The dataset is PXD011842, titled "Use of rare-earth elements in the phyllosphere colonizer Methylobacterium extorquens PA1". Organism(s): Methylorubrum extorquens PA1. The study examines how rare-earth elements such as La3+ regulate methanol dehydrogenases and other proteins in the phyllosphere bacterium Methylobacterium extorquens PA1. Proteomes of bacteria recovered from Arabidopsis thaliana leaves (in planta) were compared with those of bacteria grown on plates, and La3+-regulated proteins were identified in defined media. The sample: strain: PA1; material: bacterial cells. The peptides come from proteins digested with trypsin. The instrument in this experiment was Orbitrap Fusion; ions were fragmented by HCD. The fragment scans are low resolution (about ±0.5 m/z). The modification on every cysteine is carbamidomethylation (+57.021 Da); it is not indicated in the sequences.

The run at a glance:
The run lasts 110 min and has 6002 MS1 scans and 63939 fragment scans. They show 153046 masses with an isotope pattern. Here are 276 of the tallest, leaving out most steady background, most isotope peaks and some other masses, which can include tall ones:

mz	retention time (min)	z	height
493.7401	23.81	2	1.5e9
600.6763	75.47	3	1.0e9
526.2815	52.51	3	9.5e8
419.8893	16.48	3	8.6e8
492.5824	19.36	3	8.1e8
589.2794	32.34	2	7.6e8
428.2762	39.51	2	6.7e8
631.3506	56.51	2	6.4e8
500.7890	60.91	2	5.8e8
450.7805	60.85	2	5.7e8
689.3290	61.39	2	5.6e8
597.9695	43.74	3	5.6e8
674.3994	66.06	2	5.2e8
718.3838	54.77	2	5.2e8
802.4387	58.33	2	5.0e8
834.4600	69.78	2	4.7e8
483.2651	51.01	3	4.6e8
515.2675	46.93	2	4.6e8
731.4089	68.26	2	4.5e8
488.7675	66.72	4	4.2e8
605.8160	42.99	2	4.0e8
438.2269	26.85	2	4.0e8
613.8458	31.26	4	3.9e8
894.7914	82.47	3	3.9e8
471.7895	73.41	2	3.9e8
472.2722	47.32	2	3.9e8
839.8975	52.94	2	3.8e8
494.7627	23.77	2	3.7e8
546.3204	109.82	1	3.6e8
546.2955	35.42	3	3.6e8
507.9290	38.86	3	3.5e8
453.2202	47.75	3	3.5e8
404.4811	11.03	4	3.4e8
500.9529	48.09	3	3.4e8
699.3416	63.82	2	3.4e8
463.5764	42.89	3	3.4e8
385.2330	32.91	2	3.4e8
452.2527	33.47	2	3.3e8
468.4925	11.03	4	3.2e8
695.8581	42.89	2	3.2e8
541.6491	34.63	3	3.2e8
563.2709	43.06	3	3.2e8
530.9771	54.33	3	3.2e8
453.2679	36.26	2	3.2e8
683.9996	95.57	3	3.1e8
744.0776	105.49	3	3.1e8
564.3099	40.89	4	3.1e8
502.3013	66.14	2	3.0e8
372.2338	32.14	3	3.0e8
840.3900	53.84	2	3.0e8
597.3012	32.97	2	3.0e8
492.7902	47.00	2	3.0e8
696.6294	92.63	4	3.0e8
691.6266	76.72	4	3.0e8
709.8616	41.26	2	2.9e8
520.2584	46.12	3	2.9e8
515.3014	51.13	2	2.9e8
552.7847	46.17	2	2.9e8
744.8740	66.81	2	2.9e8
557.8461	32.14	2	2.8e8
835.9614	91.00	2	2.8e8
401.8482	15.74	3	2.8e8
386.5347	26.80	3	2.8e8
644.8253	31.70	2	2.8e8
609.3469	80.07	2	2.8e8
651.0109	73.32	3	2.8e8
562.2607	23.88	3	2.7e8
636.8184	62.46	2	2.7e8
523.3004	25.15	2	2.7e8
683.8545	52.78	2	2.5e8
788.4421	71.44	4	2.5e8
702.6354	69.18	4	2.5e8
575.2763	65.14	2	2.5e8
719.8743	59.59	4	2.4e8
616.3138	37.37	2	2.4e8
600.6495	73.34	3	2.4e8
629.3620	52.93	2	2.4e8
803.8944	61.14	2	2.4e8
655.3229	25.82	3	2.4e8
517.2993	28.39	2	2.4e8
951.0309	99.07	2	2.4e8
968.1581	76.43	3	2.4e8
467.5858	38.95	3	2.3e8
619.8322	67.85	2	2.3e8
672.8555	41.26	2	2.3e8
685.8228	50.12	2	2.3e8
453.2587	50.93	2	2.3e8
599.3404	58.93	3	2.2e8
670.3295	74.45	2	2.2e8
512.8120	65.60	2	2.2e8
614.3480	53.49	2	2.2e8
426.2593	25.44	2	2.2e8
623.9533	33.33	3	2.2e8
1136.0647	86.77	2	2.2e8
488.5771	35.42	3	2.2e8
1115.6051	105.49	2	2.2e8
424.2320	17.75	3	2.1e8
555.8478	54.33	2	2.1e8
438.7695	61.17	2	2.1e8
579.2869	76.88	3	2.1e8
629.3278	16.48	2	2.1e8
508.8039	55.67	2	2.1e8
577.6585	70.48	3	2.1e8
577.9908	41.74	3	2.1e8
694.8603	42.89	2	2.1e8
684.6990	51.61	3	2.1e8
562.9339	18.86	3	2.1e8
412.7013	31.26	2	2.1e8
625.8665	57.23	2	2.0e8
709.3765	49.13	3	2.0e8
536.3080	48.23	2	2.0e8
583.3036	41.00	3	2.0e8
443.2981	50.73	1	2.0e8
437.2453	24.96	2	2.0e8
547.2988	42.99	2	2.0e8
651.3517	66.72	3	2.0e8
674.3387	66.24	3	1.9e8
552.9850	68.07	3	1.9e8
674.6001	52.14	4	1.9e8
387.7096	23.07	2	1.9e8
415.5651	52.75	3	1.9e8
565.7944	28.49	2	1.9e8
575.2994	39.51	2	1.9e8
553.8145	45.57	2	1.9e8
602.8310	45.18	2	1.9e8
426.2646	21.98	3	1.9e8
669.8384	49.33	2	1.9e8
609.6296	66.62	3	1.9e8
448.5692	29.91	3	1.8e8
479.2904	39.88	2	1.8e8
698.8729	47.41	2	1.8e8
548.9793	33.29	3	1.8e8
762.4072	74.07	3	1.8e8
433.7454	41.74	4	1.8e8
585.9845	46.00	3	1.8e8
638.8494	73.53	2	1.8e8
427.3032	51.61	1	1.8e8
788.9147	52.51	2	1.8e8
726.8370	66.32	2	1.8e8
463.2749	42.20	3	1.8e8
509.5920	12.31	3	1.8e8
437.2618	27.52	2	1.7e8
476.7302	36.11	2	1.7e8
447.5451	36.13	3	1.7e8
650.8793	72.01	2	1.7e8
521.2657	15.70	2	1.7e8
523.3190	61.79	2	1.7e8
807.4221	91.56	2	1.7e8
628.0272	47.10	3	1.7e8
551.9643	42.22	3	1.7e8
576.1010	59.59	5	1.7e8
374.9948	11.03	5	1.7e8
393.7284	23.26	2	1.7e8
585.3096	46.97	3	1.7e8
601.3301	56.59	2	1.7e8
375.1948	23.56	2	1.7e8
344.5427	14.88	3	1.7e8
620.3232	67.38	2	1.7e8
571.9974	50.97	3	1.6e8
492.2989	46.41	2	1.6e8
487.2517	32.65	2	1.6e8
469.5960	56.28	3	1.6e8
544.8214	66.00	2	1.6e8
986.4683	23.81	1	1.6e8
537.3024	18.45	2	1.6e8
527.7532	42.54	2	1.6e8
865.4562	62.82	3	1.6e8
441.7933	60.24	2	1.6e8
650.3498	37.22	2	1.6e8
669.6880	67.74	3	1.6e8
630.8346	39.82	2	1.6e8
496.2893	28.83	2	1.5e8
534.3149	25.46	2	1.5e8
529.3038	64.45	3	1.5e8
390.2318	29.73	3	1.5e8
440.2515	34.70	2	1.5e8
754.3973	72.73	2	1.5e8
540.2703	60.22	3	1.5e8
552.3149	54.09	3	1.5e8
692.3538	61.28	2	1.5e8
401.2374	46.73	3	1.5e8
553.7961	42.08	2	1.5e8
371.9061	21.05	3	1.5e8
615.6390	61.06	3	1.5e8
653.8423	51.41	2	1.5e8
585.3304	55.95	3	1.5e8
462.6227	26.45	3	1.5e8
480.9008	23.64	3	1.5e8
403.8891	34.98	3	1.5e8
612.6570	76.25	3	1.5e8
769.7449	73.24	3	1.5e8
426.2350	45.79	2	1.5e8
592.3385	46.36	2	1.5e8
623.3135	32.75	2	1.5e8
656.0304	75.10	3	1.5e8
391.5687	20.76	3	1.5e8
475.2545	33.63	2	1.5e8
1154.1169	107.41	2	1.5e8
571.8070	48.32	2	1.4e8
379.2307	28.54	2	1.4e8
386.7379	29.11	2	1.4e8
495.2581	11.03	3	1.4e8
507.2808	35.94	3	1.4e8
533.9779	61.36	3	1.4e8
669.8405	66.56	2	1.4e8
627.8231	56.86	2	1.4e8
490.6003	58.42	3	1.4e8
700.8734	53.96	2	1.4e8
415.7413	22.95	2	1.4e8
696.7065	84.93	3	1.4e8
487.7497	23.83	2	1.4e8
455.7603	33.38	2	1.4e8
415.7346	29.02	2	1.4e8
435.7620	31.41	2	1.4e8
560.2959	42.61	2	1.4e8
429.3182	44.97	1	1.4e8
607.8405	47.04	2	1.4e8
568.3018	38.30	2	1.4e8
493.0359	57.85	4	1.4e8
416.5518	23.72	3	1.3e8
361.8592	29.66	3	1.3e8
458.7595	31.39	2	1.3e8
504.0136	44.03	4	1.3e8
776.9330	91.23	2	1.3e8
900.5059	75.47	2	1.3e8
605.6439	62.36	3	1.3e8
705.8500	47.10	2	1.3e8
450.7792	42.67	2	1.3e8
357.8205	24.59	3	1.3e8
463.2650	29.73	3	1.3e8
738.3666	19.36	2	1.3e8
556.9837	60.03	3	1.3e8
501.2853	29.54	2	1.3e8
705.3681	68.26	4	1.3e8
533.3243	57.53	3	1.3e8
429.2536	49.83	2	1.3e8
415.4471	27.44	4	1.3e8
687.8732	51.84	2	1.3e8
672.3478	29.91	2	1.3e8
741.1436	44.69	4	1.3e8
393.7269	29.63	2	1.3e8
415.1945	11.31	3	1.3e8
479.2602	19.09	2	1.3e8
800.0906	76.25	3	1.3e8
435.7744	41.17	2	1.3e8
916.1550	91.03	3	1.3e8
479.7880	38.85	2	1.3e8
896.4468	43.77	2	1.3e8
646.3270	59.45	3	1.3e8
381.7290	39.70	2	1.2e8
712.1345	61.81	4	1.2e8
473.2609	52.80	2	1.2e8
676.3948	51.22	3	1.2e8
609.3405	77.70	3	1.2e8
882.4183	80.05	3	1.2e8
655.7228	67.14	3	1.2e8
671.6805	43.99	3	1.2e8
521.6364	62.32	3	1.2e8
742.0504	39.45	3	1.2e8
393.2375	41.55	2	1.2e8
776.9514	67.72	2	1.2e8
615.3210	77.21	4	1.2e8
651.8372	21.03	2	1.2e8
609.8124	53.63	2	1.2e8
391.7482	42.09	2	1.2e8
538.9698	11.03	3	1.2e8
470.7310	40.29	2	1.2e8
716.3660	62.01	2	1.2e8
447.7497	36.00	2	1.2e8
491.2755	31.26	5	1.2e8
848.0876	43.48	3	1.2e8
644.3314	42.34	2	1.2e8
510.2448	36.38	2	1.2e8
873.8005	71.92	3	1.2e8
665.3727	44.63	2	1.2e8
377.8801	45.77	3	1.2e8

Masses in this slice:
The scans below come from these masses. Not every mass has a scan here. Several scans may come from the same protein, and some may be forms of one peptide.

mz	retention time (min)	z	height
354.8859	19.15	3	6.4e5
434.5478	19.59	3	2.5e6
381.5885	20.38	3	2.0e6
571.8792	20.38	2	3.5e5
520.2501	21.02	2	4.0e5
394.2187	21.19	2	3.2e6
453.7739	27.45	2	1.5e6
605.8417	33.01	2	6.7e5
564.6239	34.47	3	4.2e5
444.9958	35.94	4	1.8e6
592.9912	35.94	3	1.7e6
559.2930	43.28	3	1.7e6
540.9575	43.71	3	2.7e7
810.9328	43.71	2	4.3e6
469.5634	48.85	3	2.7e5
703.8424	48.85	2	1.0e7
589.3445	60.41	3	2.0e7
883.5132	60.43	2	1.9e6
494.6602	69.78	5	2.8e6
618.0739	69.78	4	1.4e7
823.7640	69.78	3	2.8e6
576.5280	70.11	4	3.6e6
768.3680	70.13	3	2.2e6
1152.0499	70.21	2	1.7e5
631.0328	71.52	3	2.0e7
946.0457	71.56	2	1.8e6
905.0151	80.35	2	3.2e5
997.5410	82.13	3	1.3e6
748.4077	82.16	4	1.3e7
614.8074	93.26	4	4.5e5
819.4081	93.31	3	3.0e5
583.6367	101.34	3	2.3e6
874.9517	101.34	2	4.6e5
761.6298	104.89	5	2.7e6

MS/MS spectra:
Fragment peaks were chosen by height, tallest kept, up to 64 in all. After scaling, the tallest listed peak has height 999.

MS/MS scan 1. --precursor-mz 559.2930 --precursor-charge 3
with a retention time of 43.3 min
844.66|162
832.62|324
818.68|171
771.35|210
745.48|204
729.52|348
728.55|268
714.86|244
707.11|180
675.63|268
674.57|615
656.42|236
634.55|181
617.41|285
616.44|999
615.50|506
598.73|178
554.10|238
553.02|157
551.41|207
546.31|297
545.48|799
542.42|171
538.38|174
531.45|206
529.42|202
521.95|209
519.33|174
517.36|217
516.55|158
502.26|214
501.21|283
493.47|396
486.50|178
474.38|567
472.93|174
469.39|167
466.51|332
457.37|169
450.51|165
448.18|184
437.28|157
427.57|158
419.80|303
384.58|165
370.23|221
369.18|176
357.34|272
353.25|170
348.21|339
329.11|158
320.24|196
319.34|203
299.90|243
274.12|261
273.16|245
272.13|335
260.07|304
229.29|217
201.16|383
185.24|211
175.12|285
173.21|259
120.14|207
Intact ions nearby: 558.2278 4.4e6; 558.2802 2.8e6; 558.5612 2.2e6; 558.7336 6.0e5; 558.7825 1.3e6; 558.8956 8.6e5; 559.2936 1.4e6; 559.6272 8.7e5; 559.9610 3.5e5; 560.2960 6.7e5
Putative peptide: LRQMSPMSAEATVVR
How sure: high, 99%
From: Lon protease (lon, A0AAX3WQH4, Methylorubrum extorquens)
Annotation:
y1	175.12
y2	274.12
b6 2+	357.34
y4-NH3 or b8-H2O 2+	457.37
b8 2+	466.51
y4	474.38
y14 3+ or y10-H2O 2+	521.95
b4	529.42
y5	545.48
y5 isotope	546.31
b5	616.44
b5 isotope	617.41
y6	674.57
y6 isotope	675.63
y7	745.48
y8	832.62
b7	844.66

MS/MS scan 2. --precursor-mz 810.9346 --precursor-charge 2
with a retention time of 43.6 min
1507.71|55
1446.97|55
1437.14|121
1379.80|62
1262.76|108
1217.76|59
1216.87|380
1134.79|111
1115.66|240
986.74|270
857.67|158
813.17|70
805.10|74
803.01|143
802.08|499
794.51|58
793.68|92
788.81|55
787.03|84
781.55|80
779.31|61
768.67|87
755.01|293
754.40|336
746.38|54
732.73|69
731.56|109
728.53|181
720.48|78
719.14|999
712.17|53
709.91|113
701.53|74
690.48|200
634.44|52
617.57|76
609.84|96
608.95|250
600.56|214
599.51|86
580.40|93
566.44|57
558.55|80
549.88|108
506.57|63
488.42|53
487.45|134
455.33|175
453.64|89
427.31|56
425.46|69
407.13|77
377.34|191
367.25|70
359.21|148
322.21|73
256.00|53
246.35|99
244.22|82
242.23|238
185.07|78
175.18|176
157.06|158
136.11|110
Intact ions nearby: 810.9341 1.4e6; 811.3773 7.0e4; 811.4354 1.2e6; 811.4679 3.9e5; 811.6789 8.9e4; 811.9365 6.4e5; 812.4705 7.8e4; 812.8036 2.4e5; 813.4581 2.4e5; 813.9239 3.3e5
Putative peptide: IAGYTEEEKLQIAR
How sure: high, 99%
From: Lon protease (lon, A0AAX3WQH4, Methylorubrum extorquens)
Annotation:
Imm-Y	136.11
a2 or y1-H2O	157.06
y1	175.18
b2	185.07
b3	242.23
y2	246.35
y3	359.21
a4	377.34
y4	487.45
b5	506.57
y9 2+	558.55
y5	600.56
y10 2+	608.95
b6-H2O	617.57
y11 2+	690.48
y12 2+	719.14
y6	728.53
b7-H2O	746.38
y13 2+	754.40
parent-H2O 2+	802.08
y7	857.67
y8	986.74
y9	1115.66
b10	1134.79
y10	1216.87
y10 isotope	1217.76
b11	1262.76
y11	1379.80
b13	1446.97

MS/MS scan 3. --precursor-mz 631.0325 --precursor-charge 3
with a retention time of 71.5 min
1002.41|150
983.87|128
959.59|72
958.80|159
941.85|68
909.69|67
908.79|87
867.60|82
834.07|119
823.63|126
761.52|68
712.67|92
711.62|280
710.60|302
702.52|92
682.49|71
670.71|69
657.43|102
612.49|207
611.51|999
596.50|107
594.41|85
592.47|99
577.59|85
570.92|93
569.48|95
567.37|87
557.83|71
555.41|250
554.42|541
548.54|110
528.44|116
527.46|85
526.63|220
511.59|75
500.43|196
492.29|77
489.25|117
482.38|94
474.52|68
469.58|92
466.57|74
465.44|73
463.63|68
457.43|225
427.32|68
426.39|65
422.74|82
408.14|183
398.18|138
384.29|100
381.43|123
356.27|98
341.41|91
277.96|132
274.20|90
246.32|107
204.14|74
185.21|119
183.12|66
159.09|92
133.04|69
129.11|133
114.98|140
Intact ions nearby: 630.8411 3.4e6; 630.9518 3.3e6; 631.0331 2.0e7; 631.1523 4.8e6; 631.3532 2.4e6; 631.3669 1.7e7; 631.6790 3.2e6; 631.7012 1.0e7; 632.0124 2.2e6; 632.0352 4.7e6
Putative peptide: ANKLTGPILCLVGPPGVGK
How sure: high, 99%
From: Lon protease (lon, A0AAX3WQH4, Methylorubrum extorquens)
Annotation:
y2	204.14
y6 2+	277.96
b4	427.32
y5	457.43
y10 2+	492.29
a5	500.43
b5	528.44
y6	554.42
y6 isotope	555.41
b6-H2O	567.37
y7	611.51
y7 isotope	612.49
y8	710.60
y9	823.63
b9	908.79

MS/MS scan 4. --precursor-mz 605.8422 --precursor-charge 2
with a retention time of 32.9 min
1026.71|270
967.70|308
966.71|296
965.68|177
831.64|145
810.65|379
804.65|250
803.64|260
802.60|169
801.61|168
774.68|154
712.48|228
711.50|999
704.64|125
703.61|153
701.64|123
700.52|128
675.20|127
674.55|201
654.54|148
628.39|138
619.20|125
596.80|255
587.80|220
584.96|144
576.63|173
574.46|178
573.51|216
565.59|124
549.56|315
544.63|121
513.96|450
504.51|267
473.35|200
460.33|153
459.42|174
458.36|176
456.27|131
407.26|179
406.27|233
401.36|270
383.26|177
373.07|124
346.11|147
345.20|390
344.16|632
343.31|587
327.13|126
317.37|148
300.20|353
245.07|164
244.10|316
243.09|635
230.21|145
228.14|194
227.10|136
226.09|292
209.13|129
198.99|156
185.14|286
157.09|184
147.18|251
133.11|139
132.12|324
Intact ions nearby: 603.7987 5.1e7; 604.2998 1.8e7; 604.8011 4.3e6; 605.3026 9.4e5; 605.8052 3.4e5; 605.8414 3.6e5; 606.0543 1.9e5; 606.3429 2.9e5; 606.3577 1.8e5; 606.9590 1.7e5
Putative peptide: LADTVGSHLAVK
How sure: high, 99%
From: Lon protease (lon, A0AAX3WQH4, Methylorubrum extorquens)
Annotation:
y1	147.18
a2	157.09
b2	185.14
b3	300.20
y3	317.37
b4-H2O	383.26
b4	401.36
y10 2+	513.96
y11 2+ or y5-H2O	549.56
parent-H2O 2+	596.80
y6	654.54
y7	711.50
y7 isotope	712.48
y8	810.65
b10	965.68
y10	1026.71

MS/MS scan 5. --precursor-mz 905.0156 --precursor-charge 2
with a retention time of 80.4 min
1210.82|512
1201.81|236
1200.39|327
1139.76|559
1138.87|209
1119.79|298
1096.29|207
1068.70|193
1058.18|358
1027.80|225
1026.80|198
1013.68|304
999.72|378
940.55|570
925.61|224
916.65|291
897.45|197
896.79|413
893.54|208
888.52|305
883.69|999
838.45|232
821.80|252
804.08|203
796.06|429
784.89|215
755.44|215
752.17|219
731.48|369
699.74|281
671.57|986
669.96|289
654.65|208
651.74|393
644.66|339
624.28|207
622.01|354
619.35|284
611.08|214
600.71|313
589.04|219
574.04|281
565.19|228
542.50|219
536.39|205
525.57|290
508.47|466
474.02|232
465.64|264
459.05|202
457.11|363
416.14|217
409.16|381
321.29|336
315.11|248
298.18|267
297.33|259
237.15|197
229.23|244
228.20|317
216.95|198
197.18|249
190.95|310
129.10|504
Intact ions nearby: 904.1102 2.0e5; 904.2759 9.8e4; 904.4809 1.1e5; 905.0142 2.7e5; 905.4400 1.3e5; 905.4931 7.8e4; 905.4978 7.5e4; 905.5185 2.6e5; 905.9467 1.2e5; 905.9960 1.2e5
Putative peptide: [Carbamyl]-IADKQAILEIPTVAQR
How sure: very low, 25%
Also possible: another sequence or form (medium, 75%)
From: Lon protease (lon, A0AAX3WQH4, Methylorubrum extorquens), if the peptide is right
Annotation:
a1	129.10
b2	228.20
a3	315.11
y12 2+	669.96
y6	671.57
a7	755.44
y9	1026.80
b10	1138.87
y10	1139.76
y11	1210.82

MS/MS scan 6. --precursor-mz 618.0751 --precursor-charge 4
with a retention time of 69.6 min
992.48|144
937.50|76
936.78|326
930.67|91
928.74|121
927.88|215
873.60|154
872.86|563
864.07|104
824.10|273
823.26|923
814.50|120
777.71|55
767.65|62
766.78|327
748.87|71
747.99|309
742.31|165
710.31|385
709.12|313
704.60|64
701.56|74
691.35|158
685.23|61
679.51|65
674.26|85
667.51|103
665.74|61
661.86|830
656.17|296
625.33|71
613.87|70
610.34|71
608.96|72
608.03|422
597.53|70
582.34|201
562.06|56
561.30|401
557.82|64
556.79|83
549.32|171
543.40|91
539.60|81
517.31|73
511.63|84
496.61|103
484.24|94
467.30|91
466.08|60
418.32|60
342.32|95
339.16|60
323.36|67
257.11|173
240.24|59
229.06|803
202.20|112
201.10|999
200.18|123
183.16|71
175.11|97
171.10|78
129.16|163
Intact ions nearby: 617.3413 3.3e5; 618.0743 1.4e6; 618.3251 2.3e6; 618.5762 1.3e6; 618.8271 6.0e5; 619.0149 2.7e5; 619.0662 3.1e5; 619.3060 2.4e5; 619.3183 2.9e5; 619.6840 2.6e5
Putative peptide: DLLGAQQVLDSDHFGLDKVKDR
How sure: high, 99%
From: Lon protease (lon, A0AAX3WQH4, Methylorubrum extorquens)
Annotation:
y1	175.11
a2	201.10
b2	229.06
y5 2+	323.36
b3	342.32
y3	418.32
y13 3+	511.63
y4	517.31
y9 2+	539.60
y14 3+	549.32
y15 3+	582.34
y10 2+	608.03
parent-H2O 4+	613.87
y17 3+	667.51
y18 3+	691.35
y12 2+	709.12
y19 3+	710.31
y20 3+	747.99
y13 2+	766.78
y14 2+	823.26
y15 2+	872.86
y7	873.60
y8	930.67
y16 2+	936.78

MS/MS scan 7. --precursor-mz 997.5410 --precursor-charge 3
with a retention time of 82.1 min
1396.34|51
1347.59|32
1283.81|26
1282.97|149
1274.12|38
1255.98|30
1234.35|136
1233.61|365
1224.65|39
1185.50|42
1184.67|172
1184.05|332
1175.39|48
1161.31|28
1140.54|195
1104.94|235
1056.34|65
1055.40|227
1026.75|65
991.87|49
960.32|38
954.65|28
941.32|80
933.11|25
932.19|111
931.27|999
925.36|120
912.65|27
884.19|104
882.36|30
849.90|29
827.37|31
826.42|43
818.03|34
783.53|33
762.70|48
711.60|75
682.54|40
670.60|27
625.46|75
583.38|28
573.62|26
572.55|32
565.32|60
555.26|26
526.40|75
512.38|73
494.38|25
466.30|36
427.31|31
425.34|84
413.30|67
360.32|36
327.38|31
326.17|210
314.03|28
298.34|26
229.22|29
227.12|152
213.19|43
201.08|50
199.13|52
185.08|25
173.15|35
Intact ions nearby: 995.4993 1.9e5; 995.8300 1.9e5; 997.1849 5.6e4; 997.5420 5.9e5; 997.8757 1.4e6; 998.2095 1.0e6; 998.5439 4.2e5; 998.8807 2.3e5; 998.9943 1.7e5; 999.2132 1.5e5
Putative peptide: ISPEVVSAVTQIDEPSKLADTVGSHLAVK
How sure: fairly high, 90%
From: Lon protease (lon, A0AAX3WQH4, Methylorubrum extorquens)
Annotation:
a2	173.15
b3	298.34
b4	427.31
b5	526.40
b6	625.46
y7	711.60
y17 2+	884.19
y27 3+	931.27
y10	1026.75
y20 2+	1055.40
y21 2+	1104.94
y22 2+ or b22 2+	1140.54
y23 2+	1184.05
y24 2+	1233.61
y25 2+	1282.97
y26 2+	1347.59

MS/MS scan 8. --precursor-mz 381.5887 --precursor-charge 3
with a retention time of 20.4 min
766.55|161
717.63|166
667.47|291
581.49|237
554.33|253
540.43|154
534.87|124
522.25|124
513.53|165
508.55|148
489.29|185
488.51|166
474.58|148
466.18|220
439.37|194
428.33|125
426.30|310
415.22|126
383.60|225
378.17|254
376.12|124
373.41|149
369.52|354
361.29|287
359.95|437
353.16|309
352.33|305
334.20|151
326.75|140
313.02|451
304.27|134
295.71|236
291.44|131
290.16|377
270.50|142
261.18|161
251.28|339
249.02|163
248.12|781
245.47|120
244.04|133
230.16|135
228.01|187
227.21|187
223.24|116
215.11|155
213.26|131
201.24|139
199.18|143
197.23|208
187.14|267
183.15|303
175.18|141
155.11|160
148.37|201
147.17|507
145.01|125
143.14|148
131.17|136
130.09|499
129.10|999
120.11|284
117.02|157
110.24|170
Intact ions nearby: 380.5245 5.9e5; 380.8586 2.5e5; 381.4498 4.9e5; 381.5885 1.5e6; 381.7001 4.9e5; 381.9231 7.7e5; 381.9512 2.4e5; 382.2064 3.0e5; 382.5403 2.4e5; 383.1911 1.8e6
Putative peptide: KAVKEILITK
How sure: fairly high, 90%
From: Lon protease (lon, A0AAX3WQH4, Methylorubrum extorquens)
Annotation:
y1-H2O	129.10
y1	147.17
b2-NH3	183.15
y2-H2O	230.16
y2	248.12
y3	361.29

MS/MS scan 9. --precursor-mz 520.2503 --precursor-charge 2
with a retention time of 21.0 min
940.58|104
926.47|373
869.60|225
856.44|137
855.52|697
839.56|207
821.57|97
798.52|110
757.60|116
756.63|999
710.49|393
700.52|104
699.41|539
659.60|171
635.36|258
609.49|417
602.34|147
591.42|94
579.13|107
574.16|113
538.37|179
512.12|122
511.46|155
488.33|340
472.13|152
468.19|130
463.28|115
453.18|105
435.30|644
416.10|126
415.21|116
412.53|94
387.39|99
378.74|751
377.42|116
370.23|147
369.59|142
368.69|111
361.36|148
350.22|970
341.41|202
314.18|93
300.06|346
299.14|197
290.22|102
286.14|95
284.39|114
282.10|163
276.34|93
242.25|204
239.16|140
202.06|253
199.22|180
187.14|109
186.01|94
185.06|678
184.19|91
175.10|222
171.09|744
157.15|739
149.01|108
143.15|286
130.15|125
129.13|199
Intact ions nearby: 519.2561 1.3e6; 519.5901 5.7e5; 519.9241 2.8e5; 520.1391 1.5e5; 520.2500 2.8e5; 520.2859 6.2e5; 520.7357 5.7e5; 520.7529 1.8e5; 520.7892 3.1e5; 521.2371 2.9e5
Relative to scan 2, the neutral mass is about 581.37 Da lighter. Shared peaks include that scan's b2 and b3. Moved by the same mass: scan 2's y7 to 276.34 (y2 here), y11 to 798.52 (y6 here).
Putative peptide: IAGYTEEEK
How sure: medium, 70%
Also possible: another sequence or form (very low, 30%)
From: Lon protease (lon, A0AAX3WQH4, Methylorubrum extorquens), if the peptide is right
Annotation:
y1-H2O	129.13
a2	157.15
b2	185.06
b3	242.25
y2	276.34
b5-H2O	488.33
parent-H2O 2+	511.46
y5 or b6	635.36
y6	798.52
y7	855.52
y7 isotope	856.44
y8	926.47

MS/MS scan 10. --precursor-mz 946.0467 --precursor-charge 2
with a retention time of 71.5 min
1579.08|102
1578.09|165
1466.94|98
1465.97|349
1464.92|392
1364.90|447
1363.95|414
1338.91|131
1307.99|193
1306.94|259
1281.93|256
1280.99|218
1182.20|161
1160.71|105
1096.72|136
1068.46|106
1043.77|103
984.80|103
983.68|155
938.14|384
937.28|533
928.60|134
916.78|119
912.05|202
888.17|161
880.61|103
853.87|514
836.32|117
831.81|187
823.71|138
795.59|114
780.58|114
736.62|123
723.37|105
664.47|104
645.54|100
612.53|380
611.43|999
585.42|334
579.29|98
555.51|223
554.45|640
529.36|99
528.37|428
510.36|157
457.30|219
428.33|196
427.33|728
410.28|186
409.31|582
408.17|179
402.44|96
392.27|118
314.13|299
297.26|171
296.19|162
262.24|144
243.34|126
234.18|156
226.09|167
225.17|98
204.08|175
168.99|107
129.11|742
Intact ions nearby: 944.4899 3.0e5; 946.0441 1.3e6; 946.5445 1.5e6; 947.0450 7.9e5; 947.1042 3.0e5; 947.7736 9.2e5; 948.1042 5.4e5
The same neutral mass as scan 3, in a different charge state and at about the same time. Recurring here: that scan's b4, b5, y2, y5, y6, y7 and y9.
Putative peptide: ANKLTGPILCLVGPPGVGK
How sure: high, 99%
From: Lon protease (lon, A0AAX3WQH4, Methylorubrum extorquens)
Annotation:
y1-H2O	129.11
y2	204.08
b3-H2O	296.19
b3-NH3	297.26
b3	314.13
b4-H2O	409.31
b4	427.33
b4 isotope	428.33
y5	457.30
b5-H2O	510.36
b5	528.37
b5 isotope	529.36
y6	554.45
y6 isotope	555.51
b6	585.42
y7	611.43
y7 isotope	612.53
b7-H2O	664.47
b8	795.59
y9	823.71
y17 2+	853.87
a9	880.61
parent-H2O 2+	937.28
y10	983.68
y10 isotope	984.80
y11	1096.72
y13	1306.94
y13 isotope	1307.99
y14	1363.95
y15	1464.92
y15 isotope	1465.97
y16	1578.09
y16 isotope	1579.08

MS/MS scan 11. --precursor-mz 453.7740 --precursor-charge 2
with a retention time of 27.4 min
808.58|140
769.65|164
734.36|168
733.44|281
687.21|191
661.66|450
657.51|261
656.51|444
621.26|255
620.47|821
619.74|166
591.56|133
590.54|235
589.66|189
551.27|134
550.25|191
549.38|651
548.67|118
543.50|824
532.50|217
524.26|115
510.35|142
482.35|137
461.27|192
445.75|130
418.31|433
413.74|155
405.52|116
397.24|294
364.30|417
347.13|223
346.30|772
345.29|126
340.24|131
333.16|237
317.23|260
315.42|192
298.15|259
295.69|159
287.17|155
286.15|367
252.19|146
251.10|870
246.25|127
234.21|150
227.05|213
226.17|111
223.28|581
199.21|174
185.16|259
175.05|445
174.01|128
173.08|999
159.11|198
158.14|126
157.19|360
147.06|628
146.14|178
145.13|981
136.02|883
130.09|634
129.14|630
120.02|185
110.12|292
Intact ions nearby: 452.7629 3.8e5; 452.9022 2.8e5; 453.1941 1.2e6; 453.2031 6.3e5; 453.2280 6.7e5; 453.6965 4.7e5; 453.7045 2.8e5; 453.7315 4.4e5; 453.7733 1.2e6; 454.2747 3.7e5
Putative peptide: HLIPEAVK
How sure: high, 99%
From: Lon protease (lon, A0AAX3WQH4, Methylorubrum extorquens)
Annotation:
y1-H2O	129.14
y1	147.06
a2	223.28
y2	246.25
b2	251.10
y3	317.23
b3-H2O	346.30
b3	364.30
b4	461.27
y5	543.50
b5	590.54
y6	656.51
y7	769.65

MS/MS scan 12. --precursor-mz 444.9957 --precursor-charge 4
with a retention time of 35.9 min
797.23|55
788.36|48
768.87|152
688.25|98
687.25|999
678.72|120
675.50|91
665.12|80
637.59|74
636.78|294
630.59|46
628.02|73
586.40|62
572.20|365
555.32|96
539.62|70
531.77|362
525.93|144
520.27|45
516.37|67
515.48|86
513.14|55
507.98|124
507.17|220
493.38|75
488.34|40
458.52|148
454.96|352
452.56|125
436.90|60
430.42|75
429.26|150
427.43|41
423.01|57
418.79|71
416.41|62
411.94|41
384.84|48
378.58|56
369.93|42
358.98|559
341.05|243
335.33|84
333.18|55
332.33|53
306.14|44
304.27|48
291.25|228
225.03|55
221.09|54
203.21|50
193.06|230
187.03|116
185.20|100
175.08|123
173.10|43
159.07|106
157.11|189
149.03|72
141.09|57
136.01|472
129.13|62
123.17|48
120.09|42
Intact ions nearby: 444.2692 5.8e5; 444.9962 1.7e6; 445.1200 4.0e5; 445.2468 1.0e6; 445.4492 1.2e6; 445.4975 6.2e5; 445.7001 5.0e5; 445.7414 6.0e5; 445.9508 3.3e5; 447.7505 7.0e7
Relative to scan 2, the neutral mass is about 156.10 Da heavier. Shared peaks include that scan's b2 and y1. Moved by the same mass, divided by the ion's charge: scan 2's y3 to 515.48 (y4 here), y9 2+ to 636.78 (y10 2+ here), y10 2+ to 687.25 (y11 2+ here), y11 2+ to 768.87 (y12 2+ here).
Putative peptide: IAGYTEEEKLQIARR
How sure: high, 99%
From: Lon protease (lon, A0AAX3WQH4, Methylorubrum extorquens)
Annotation:
Imm-Y	136.01
a2 or y1-H2O	157.11
y1	175.08
b2	185.20
y11 3+	458.52
b5-H2O	488.34
y4	515.48
y13 3+	531.77
y14 3+	555.32
y9 2+	572.20
y10 2+	636.78
y11 2+	687.25
y12 2+	768.87

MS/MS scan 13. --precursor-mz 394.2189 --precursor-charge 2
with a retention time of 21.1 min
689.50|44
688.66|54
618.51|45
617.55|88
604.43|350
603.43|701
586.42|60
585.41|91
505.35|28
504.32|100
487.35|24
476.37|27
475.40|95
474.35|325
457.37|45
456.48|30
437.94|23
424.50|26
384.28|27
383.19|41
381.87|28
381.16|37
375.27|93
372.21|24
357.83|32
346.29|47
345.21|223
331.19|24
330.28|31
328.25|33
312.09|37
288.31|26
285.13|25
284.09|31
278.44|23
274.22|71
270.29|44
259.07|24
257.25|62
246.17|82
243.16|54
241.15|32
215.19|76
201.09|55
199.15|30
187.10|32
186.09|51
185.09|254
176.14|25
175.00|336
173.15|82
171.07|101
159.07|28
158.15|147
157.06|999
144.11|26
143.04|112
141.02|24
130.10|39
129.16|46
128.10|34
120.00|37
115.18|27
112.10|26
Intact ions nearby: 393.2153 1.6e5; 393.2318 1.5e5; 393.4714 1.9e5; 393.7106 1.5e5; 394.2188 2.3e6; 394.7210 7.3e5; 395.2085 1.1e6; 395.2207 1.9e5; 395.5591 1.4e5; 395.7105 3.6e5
Putative peptide: ALEEAVR
How sure: fairly high, 90%
From: Lon protease (lon, A0AAX3WQH4, Methylorubrum extorquens)
Annotation:
a2	157.06
y1	175.00
b2	185.09
y2	274.22
y3	345.21
y4	474.35
y4 isotope	475.40
a6 or y5-H2O	585.41
y5	603.43
y5 isotope	604.43

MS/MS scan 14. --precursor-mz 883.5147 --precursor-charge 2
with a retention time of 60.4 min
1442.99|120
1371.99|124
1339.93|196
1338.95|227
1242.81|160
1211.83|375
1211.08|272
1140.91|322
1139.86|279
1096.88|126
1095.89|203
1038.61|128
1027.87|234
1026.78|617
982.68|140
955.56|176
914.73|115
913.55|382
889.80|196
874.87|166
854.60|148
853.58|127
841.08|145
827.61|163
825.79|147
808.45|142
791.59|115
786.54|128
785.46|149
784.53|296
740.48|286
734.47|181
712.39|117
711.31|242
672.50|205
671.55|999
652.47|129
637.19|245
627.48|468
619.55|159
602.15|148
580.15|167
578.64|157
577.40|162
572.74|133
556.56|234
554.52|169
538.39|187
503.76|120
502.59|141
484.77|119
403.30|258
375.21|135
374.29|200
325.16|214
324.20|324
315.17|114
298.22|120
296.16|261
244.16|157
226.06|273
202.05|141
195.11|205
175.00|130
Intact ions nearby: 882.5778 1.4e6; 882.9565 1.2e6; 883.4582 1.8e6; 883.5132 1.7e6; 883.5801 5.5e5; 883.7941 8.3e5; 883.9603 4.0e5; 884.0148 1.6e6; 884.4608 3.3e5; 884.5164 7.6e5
Putative peptide: IADKQAILEIPTVAQR
How sure: high, 99%
From: Lon protease (lon, A0AAX3WQH4, Methylorubrum extorquens)
Annotation:
y3	374.29
b5-H2O	538.39
b5	556.56
b6	627.48
y6	671.55
y6 isotope	672.50
b7	740.48
y7	784.53
y7 isotope	785.46
y14 2+	791.59
b8	853.58
parent-H2O 2+	874.87
y8	913.55
y8 isotope	914.73
b9	982.68
y9	1026.78
y9 isotope	1027.87
b10	1095.89
b10 isotope	1096.88
y10	1139.86
y11	1211.08
y12	1338.95
y12 isotope	1339.93

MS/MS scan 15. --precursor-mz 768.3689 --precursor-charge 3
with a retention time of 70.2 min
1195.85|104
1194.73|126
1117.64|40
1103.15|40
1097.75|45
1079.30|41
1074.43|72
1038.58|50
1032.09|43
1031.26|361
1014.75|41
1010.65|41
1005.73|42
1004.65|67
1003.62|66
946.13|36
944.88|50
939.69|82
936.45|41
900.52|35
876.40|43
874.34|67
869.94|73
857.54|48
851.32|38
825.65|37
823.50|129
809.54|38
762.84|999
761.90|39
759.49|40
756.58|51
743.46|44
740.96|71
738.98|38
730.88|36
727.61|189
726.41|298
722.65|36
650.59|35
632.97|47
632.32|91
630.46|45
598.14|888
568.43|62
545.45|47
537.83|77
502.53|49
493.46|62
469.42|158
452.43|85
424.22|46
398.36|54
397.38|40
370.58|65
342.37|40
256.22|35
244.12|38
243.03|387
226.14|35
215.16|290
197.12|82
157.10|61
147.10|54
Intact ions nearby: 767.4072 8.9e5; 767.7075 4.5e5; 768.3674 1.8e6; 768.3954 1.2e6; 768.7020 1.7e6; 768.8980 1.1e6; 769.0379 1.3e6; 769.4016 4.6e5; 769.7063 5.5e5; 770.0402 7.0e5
Putative peptide: ELGDEDGRDELAELEDKIEK
How sure: fairly high, 90%
From: Lon protease (lon, A0AAX3WQH4, Methylorubrum extorquens)
Annotation:
y1	147.10
a2	215.16
b2	243.03
y5	632.32
y7	874.34
y16 2+	944.88
y18 2+	1031.26
y9	1074.43

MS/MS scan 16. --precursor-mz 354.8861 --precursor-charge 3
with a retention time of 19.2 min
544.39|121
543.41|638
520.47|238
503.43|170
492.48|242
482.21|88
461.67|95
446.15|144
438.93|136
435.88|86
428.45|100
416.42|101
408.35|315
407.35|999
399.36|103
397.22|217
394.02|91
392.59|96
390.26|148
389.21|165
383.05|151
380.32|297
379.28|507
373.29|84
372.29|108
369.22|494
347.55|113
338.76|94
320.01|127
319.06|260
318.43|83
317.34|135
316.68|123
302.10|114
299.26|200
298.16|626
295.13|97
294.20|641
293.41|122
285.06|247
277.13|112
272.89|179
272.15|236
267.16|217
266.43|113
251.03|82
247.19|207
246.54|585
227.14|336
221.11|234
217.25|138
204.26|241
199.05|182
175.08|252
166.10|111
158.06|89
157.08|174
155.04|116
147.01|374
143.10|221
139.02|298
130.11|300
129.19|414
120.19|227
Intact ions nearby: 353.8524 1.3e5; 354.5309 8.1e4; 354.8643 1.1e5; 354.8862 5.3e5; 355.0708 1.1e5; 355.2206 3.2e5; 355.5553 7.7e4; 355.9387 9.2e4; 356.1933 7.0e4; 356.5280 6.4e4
Against scan 11, the neutral mass is about 156.10 Da heavier. Recurring here: that scan's y1, y2, y3 and y5. Moved by the same mass: scan 11's b2 to 407.35 (b3 here), b3 to 520.47 (b4 here).
Putative peptide: RHLIPEAVK
How sure: high, 99%
From: Lon protease (lon, A0AAX3WQH4, Methylorubrum extorquens)
Annotation:
a1 or y1-H2O	129.19
y1	147.01
y2	246.54
b2	294.20
y3	317.34
a3	379.28
b3	407.35
b3 isotope	408.35
b4	520.47
y5	543.41
y5 isotope	544.39

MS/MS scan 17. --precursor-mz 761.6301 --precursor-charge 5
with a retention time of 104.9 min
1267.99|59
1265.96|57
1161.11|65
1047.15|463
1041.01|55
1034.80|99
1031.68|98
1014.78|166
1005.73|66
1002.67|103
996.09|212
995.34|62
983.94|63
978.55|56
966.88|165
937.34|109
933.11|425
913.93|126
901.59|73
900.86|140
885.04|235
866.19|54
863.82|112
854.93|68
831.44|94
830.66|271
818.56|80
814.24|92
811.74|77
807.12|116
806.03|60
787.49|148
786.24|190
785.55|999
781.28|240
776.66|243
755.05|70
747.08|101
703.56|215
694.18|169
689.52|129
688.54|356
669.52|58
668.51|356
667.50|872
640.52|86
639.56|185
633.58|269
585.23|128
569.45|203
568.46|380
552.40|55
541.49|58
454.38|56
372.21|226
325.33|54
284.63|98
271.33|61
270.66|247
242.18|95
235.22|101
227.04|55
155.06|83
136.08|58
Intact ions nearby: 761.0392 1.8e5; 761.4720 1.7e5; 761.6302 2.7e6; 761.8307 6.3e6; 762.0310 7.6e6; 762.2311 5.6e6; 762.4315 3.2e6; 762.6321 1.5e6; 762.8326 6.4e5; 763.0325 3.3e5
Putative peptide: SRQPVVPGSTGSYAVLPLRDIVVFPHMIVPLFVGR
How sure: high, 99%
From: Lon protease (lon, A0AAX3WQH4, Methylorubrum extorquens)
Annotation:
Imm-Y	136.08
b4 2+	235.22
b5 2+	284.63
b3	372.21
b5	568.46
y10 2+	585.23
y11 2+	633.58
a6	639.56
b6	667.50
b6 isotope	668.51
y6	688.54
y6 isotope	689.52
y18 3+	703.56
y7	787.49
y14 2+	806.03
y8	900.86
y24 3+	913.93
b19 2+	983.94
y27 3+	995.34
y9	1031.68
y11	1265.96

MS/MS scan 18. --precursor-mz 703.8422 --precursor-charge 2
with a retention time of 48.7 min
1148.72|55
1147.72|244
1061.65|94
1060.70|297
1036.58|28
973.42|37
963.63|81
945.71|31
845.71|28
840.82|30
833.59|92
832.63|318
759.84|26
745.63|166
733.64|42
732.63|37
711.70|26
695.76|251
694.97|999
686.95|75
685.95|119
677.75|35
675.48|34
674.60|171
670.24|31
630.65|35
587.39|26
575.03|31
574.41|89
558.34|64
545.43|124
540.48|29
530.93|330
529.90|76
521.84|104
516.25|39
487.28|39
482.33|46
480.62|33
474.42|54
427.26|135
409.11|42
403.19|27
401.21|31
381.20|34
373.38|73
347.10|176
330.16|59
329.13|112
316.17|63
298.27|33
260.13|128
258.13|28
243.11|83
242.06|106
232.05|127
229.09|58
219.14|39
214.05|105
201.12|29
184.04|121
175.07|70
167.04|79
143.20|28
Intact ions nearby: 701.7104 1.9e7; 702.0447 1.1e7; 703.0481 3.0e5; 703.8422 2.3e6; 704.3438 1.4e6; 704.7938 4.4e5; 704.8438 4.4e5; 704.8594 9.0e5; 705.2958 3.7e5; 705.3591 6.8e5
Relative to scan 1, the neutral mass is about 269.19 Da lighter. Recurring here: that scan's y1, y4, y5, y6, y7 and y8. Shifted by that mass: scan 1's b4 to 260.13 (b2 here), b5 to 347.10 (b3 here).
Putative peptide: QMSPMSAEATVVR
How sure: high, 99%
From: Lon protease (lon, A0AAX3WQH4, Methylorubrum extorquens)
Annotation:
y1	175.07
a2	232.05
b2-H2O	242.06
b2	260.13
b3-H2O or y6-H2O 2+	329.13
b3	347.10
y3	373.38
b4-NH3	427.26
y4	474.42
y9 2+	482.33
y10 2+	530.93
y5	545.43
b5-NH3	558.34
y11 2+	574.41
y6	674.60
y6 isotope	675.48
parent-H2O 2+	694.97
y7	745.63
y8	832.63
y8 isotope	833.59
y9-H2O	945.71
y9	963.63
y10	1060.70
y10 isotope	1061.65
y11	1147.72
y11 isotope	1148.72

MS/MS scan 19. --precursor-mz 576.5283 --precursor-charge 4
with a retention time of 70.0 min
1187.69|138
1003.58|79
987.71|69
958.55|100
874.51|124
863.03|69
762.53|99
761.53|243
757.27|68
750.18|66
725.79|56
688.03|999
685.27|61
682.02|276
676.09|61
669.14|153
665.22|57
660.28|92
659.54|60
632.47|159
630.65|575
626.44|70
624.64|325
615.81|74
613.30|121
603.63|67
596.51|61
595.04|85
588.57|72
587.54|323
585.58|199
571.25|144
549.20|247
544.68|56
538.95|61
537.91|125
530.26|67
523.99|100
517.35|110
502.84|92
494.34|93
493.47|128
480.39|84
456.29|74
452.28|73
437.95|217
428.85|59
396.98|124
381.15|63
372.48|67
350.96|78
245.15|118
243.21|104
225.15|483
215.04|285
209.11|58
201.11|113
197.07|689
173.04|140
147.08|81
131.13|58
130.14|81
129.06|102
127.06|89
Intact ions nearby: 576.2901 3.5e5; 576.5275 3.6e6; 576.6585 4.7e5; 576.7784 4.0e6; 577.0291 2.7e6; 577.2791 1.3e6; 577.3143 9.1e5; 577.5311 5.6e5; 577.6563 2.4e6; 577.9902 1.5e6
The same neutral mass as scan 15, at another charge and at about the same time. Shared peaks include scan 15's b2, y1, y5 and y7.
Putative peptide: ELGDEDGRDELAELEDKIEK
How sure: high, 99%
From: Lon protease (lon, A0AAX3WQH4, Methylorubrum extorquens)
Annotation:
y1-H2O	129.06
y1	147.08
b2-H2O	225.15
b2	243.21
y6 2+	381.15
y10 3+	396.98
y7 2+	437.95
y4	517.35
y9 2+	537.91
y14 3+	549.20
y10-H2O 2+	585.58
y15 3+	587.54
y16 3+	630.65
y5	632.47
y18 3+	688.03
y6	761.53
y6 isotope	762.53
y7	874.51
y8	1003.58
y10	1187.69

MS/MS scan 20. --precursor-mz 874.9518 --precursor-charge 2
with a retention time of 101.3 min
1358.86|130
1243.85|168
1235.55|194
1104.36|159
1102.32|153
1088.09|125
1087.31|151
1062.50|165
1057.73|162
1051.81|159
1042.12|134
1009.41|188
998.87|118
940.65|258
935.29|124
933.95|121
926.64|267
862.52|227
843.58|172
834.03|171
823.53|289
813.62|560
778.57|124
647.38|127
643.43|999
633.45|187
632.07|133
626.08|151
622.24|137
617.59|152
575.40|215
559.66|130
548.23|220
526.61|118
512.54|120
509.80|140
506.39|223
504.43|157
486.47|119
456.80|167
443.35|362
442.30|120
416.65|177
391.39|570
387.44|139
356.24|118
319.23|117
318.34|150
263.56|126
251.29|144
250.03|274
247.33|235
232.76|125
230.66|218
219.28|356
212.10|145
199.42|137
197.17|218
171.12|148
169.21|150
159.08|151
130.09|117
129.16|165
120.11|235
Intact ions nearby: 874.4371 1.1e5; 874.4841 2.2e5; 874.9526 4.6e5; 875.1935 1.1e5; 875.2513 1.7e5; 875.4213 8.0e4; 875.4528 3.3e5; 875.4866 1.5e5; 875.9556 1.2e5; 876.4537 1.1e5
Putative peptide: NYLDWMLGIPWGKR
How sure: fairly high, 90%
From: Lon protease (lon, A0AAX3WQH4, Methylorubrum extorquens)
Annotation:
b3	391.39
b4	506.39
y5	643.43
y7	813.62
b6	823.53
y8	926.64
y9	1057.73
y10	1243.85
y11	1358.86

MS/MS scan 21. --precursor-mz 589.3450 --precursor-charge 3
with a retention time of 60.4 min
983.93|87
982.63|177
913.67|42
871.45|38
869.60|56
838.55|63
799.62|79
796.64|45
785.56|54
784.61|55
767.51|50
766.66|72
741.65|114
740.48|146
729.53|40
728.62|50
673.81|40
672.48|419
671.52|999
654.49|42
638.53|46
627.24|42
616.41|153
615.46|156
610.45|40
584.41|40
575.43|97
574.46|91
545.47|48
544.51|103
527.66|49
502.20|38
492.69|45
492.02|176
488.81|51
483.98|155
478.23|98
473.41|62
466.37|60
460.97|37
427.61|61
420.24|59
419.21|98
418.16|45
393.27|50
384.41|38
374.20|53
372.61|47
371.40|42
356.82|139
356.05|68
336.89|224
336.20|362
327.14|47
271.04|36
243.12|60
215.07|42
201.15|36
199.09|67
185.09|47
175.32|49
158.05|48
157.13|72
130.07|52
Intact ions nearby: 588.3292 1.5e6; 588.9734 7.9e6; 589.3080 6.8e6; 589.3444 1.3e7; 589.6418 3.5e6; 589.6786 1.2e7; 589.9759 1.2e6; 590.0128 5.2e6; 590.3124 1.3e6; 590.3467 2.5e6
The same neutral mass as scan 14, in a different charge state and at about the same time. Recurring here: that scan's b7, b9, y6, y7 and y8.
Putative peptide: IADKQAILEIPTVAQR
How sure: high, 99%
From: Lon protease (lon, A0AAX3WQH4, Methylorubrum extorquens)
Annotation:
y1	175.32
y6 2+	336.20
y4	473.41
b9 2+	492.02
y5	574.46
b6-NH3	610.45
y6-NH3	654.49
y6	671.52
y6 isotope	672.48
b7	740.48
y7-H2O	766.66
y7	784.61
b15 2+	796.64
y8	913.67
b9	982.63

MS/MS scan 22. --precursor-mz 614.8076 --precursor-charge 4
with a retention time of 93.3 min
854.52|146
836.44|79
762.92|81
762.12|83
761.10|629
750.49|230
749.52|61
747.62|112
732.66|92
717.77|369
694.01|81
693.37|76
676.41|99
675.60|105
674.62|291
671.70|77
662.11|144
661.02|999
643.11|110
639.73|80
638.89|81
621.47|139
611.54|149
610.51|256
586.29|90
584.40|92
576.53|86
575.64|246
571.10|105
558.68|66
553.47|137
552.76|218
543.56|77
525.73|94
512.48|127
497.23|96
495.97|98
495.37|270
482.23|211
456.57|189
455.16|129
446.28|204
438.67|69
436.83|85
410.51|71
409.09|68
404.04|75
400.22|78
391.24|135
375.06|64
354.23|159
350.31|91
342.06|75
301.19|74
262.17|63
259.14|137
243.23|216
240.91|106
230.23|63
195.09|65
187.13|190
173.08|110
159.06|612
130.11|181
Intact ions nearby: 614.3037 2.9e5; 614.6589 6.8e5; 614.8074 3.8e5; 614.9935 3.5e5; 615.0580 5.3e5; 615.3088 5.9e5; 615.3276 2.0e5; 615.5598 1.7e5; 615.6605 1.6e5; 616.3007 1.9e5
Putative peptide: HGLTPDEWSITDDGLMMLIRR
How sure: high, 99%
From: Lon protease (lon, A0AAX3WQH4, Methylorubrum extorquens)
Annotation:
Imm-W	159.06
b2	195.09
b4-H2O	391.24
b4	409.09
y6 2+	410.51
y8 2+	495.37
b9 2+	512.48
b6	621.47
y11 2+	661.02
y12 2+	717.77
b7	750.49
y13 2+	761.10

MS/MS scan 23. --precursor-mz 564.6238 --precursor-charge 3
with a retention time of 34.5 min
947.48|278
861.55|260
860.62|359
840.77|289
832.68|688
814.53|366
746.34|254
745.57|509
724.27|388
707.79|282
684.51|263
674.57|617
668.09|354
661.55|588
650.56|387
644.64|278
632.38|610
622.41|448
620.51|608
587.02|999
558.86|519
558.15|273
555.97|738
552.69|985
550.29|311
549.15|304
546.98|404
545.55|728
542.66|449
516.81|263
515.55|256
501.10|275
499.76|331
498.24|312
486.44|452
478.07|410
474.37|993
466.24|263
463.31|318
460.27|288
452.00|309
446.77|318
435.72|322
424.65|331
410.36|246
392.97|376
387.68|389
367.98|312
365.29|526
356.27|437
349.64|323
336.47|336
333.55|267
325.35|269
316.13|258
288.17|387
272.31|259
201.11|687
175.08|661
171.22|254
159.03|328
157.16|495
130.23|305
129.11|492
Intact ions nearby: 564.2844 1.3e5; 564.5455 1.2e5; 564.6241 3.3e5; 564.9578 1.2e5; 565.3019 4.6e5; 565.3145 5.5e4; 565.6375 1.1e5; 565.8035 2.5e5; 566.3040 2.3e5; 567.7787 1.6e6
Relative to scan 1, the neutral mass is about 15.99 Da heavier. Shared peaks include that scan's y1, y5, y6, y7 and y8. Shifted by that mass: scan 1's b5 to 632.38, b7 to 860.62.
Putative peptide: LRQM[Oxidation]SPMSAEATVVR
How sure: high, 98%
From: Lon protease (lon, A0AAX3WQH4, Methylorubrum extorquens)
Annotation:
y1	175.08
y4 or b8 2+	474.37
b9-H2O 2+	501.10
y5	545.55
parent-H2O 3+	558.86
b5	632.38
y6	674.57
y7	745.57
y8	832.68
b7	860.62
b8	947.48

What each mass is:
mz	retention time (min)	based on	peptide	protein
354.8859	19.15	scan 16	RHLIPEAVK	lon
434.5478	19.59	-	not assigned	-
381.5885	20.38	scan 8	KAVKEILITK	lon
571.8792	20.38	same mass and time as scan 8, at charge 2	KAVKEILITK	lon
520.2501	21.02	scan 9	IAGYTEEEK (uncertain)	lon, if the peptide is right
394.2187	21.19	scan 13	ALEEAVR	lon
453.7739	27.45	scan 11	HLIPEAVK	lon
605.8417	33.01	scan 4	LADTVGSHLAVK	lon
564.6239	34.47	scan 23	LRQM[Oxidation]SPMSAEATVVR	lon
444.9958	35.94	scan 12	IAGYTEEEKLQIARR	lon
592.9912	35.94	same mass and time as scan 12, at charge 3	IAGYTEEEKLQIARR	lon
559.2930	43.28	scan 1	LRQMSPMSAEATVVR	lon
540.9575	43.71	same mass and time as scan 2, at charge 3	IAGYTEEEKLQIAR	lon
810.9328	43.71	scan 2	IAGYTEEEKLQIAR	lon
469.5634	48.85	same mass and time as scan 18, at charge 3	QMSPMSAEATVVR	lon
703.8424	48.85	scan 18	QMSPMSAEATVVR	lon
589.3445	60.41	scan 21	IADKQAILEIPTVAQR	lon
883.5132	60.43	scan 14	IADKQAILEIPTVAQR	lon
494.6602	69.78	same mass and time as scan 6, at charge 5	DLLGAQQVLDSDHFGLDKVKDR	lon
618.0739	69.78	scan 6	DLLGAQQVLDSDHFGLDKVKDR	lon
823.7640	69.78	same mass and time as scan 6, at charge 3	DLLGAQQVLDSDHFGLDKVKDR	lon
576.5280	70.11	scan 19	ELGDEDGRDELAELEDKIEK	lon
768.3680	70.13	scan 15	ELGDEDGRDELAELEDKIEK	lon
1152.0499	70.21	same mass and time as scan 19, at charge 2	ELGDEDGRDELAELEDKIEK	lon
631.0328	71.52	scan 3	ANKLTGPILCLVGPPGVGK	lon
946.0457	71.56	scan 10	ANKLTGPILCLVGPPGVGK	lon
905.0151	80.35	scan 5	[Carbamyl]-IADKQAILEIPTVAQR (only a guess)	lon, if the peptide is right
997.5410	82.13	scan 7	ISPEVVSAVTQIDEPSKLADTVGSHLAVK	lon
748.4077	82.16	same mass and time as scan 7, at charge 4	ISPEVVSAVTQIDEPSKLADTVGSHLAVK	lon
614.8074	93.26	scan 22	HGLTPDEWSITDDGLMMLIRR	lon
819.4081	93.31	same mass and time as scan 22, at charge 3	HGLTPDEWSITDDGLMMLIRR	lon
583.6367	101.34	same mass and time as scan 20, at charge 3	NYLDWMLGIPWGKR	lon
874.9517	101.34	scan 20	NYLDWMLGIPWGKR	lon
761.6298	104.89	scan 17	SRQPVVPGSTGSYAVLPLRDIVVFPHMIVPLFVGR	lon

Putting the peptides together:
- Scans 1, 2, 3, 4, 6, 7, 8, 10, 11, 12, 13, 14, 15, 16, 17, 18, 19, 20, 21, 22 and 23: 17 peptides of Lon protease (lon, A0AAX3WQH4, Methylorubrum extorquens). These scans cover residues 6-40, 46-52, 155-199, 247-266, 284-312, 318-339, 350-368, 496-518, 520-540 and 560-569 of its 806 residues. Scans 5 and 9 may belong here too.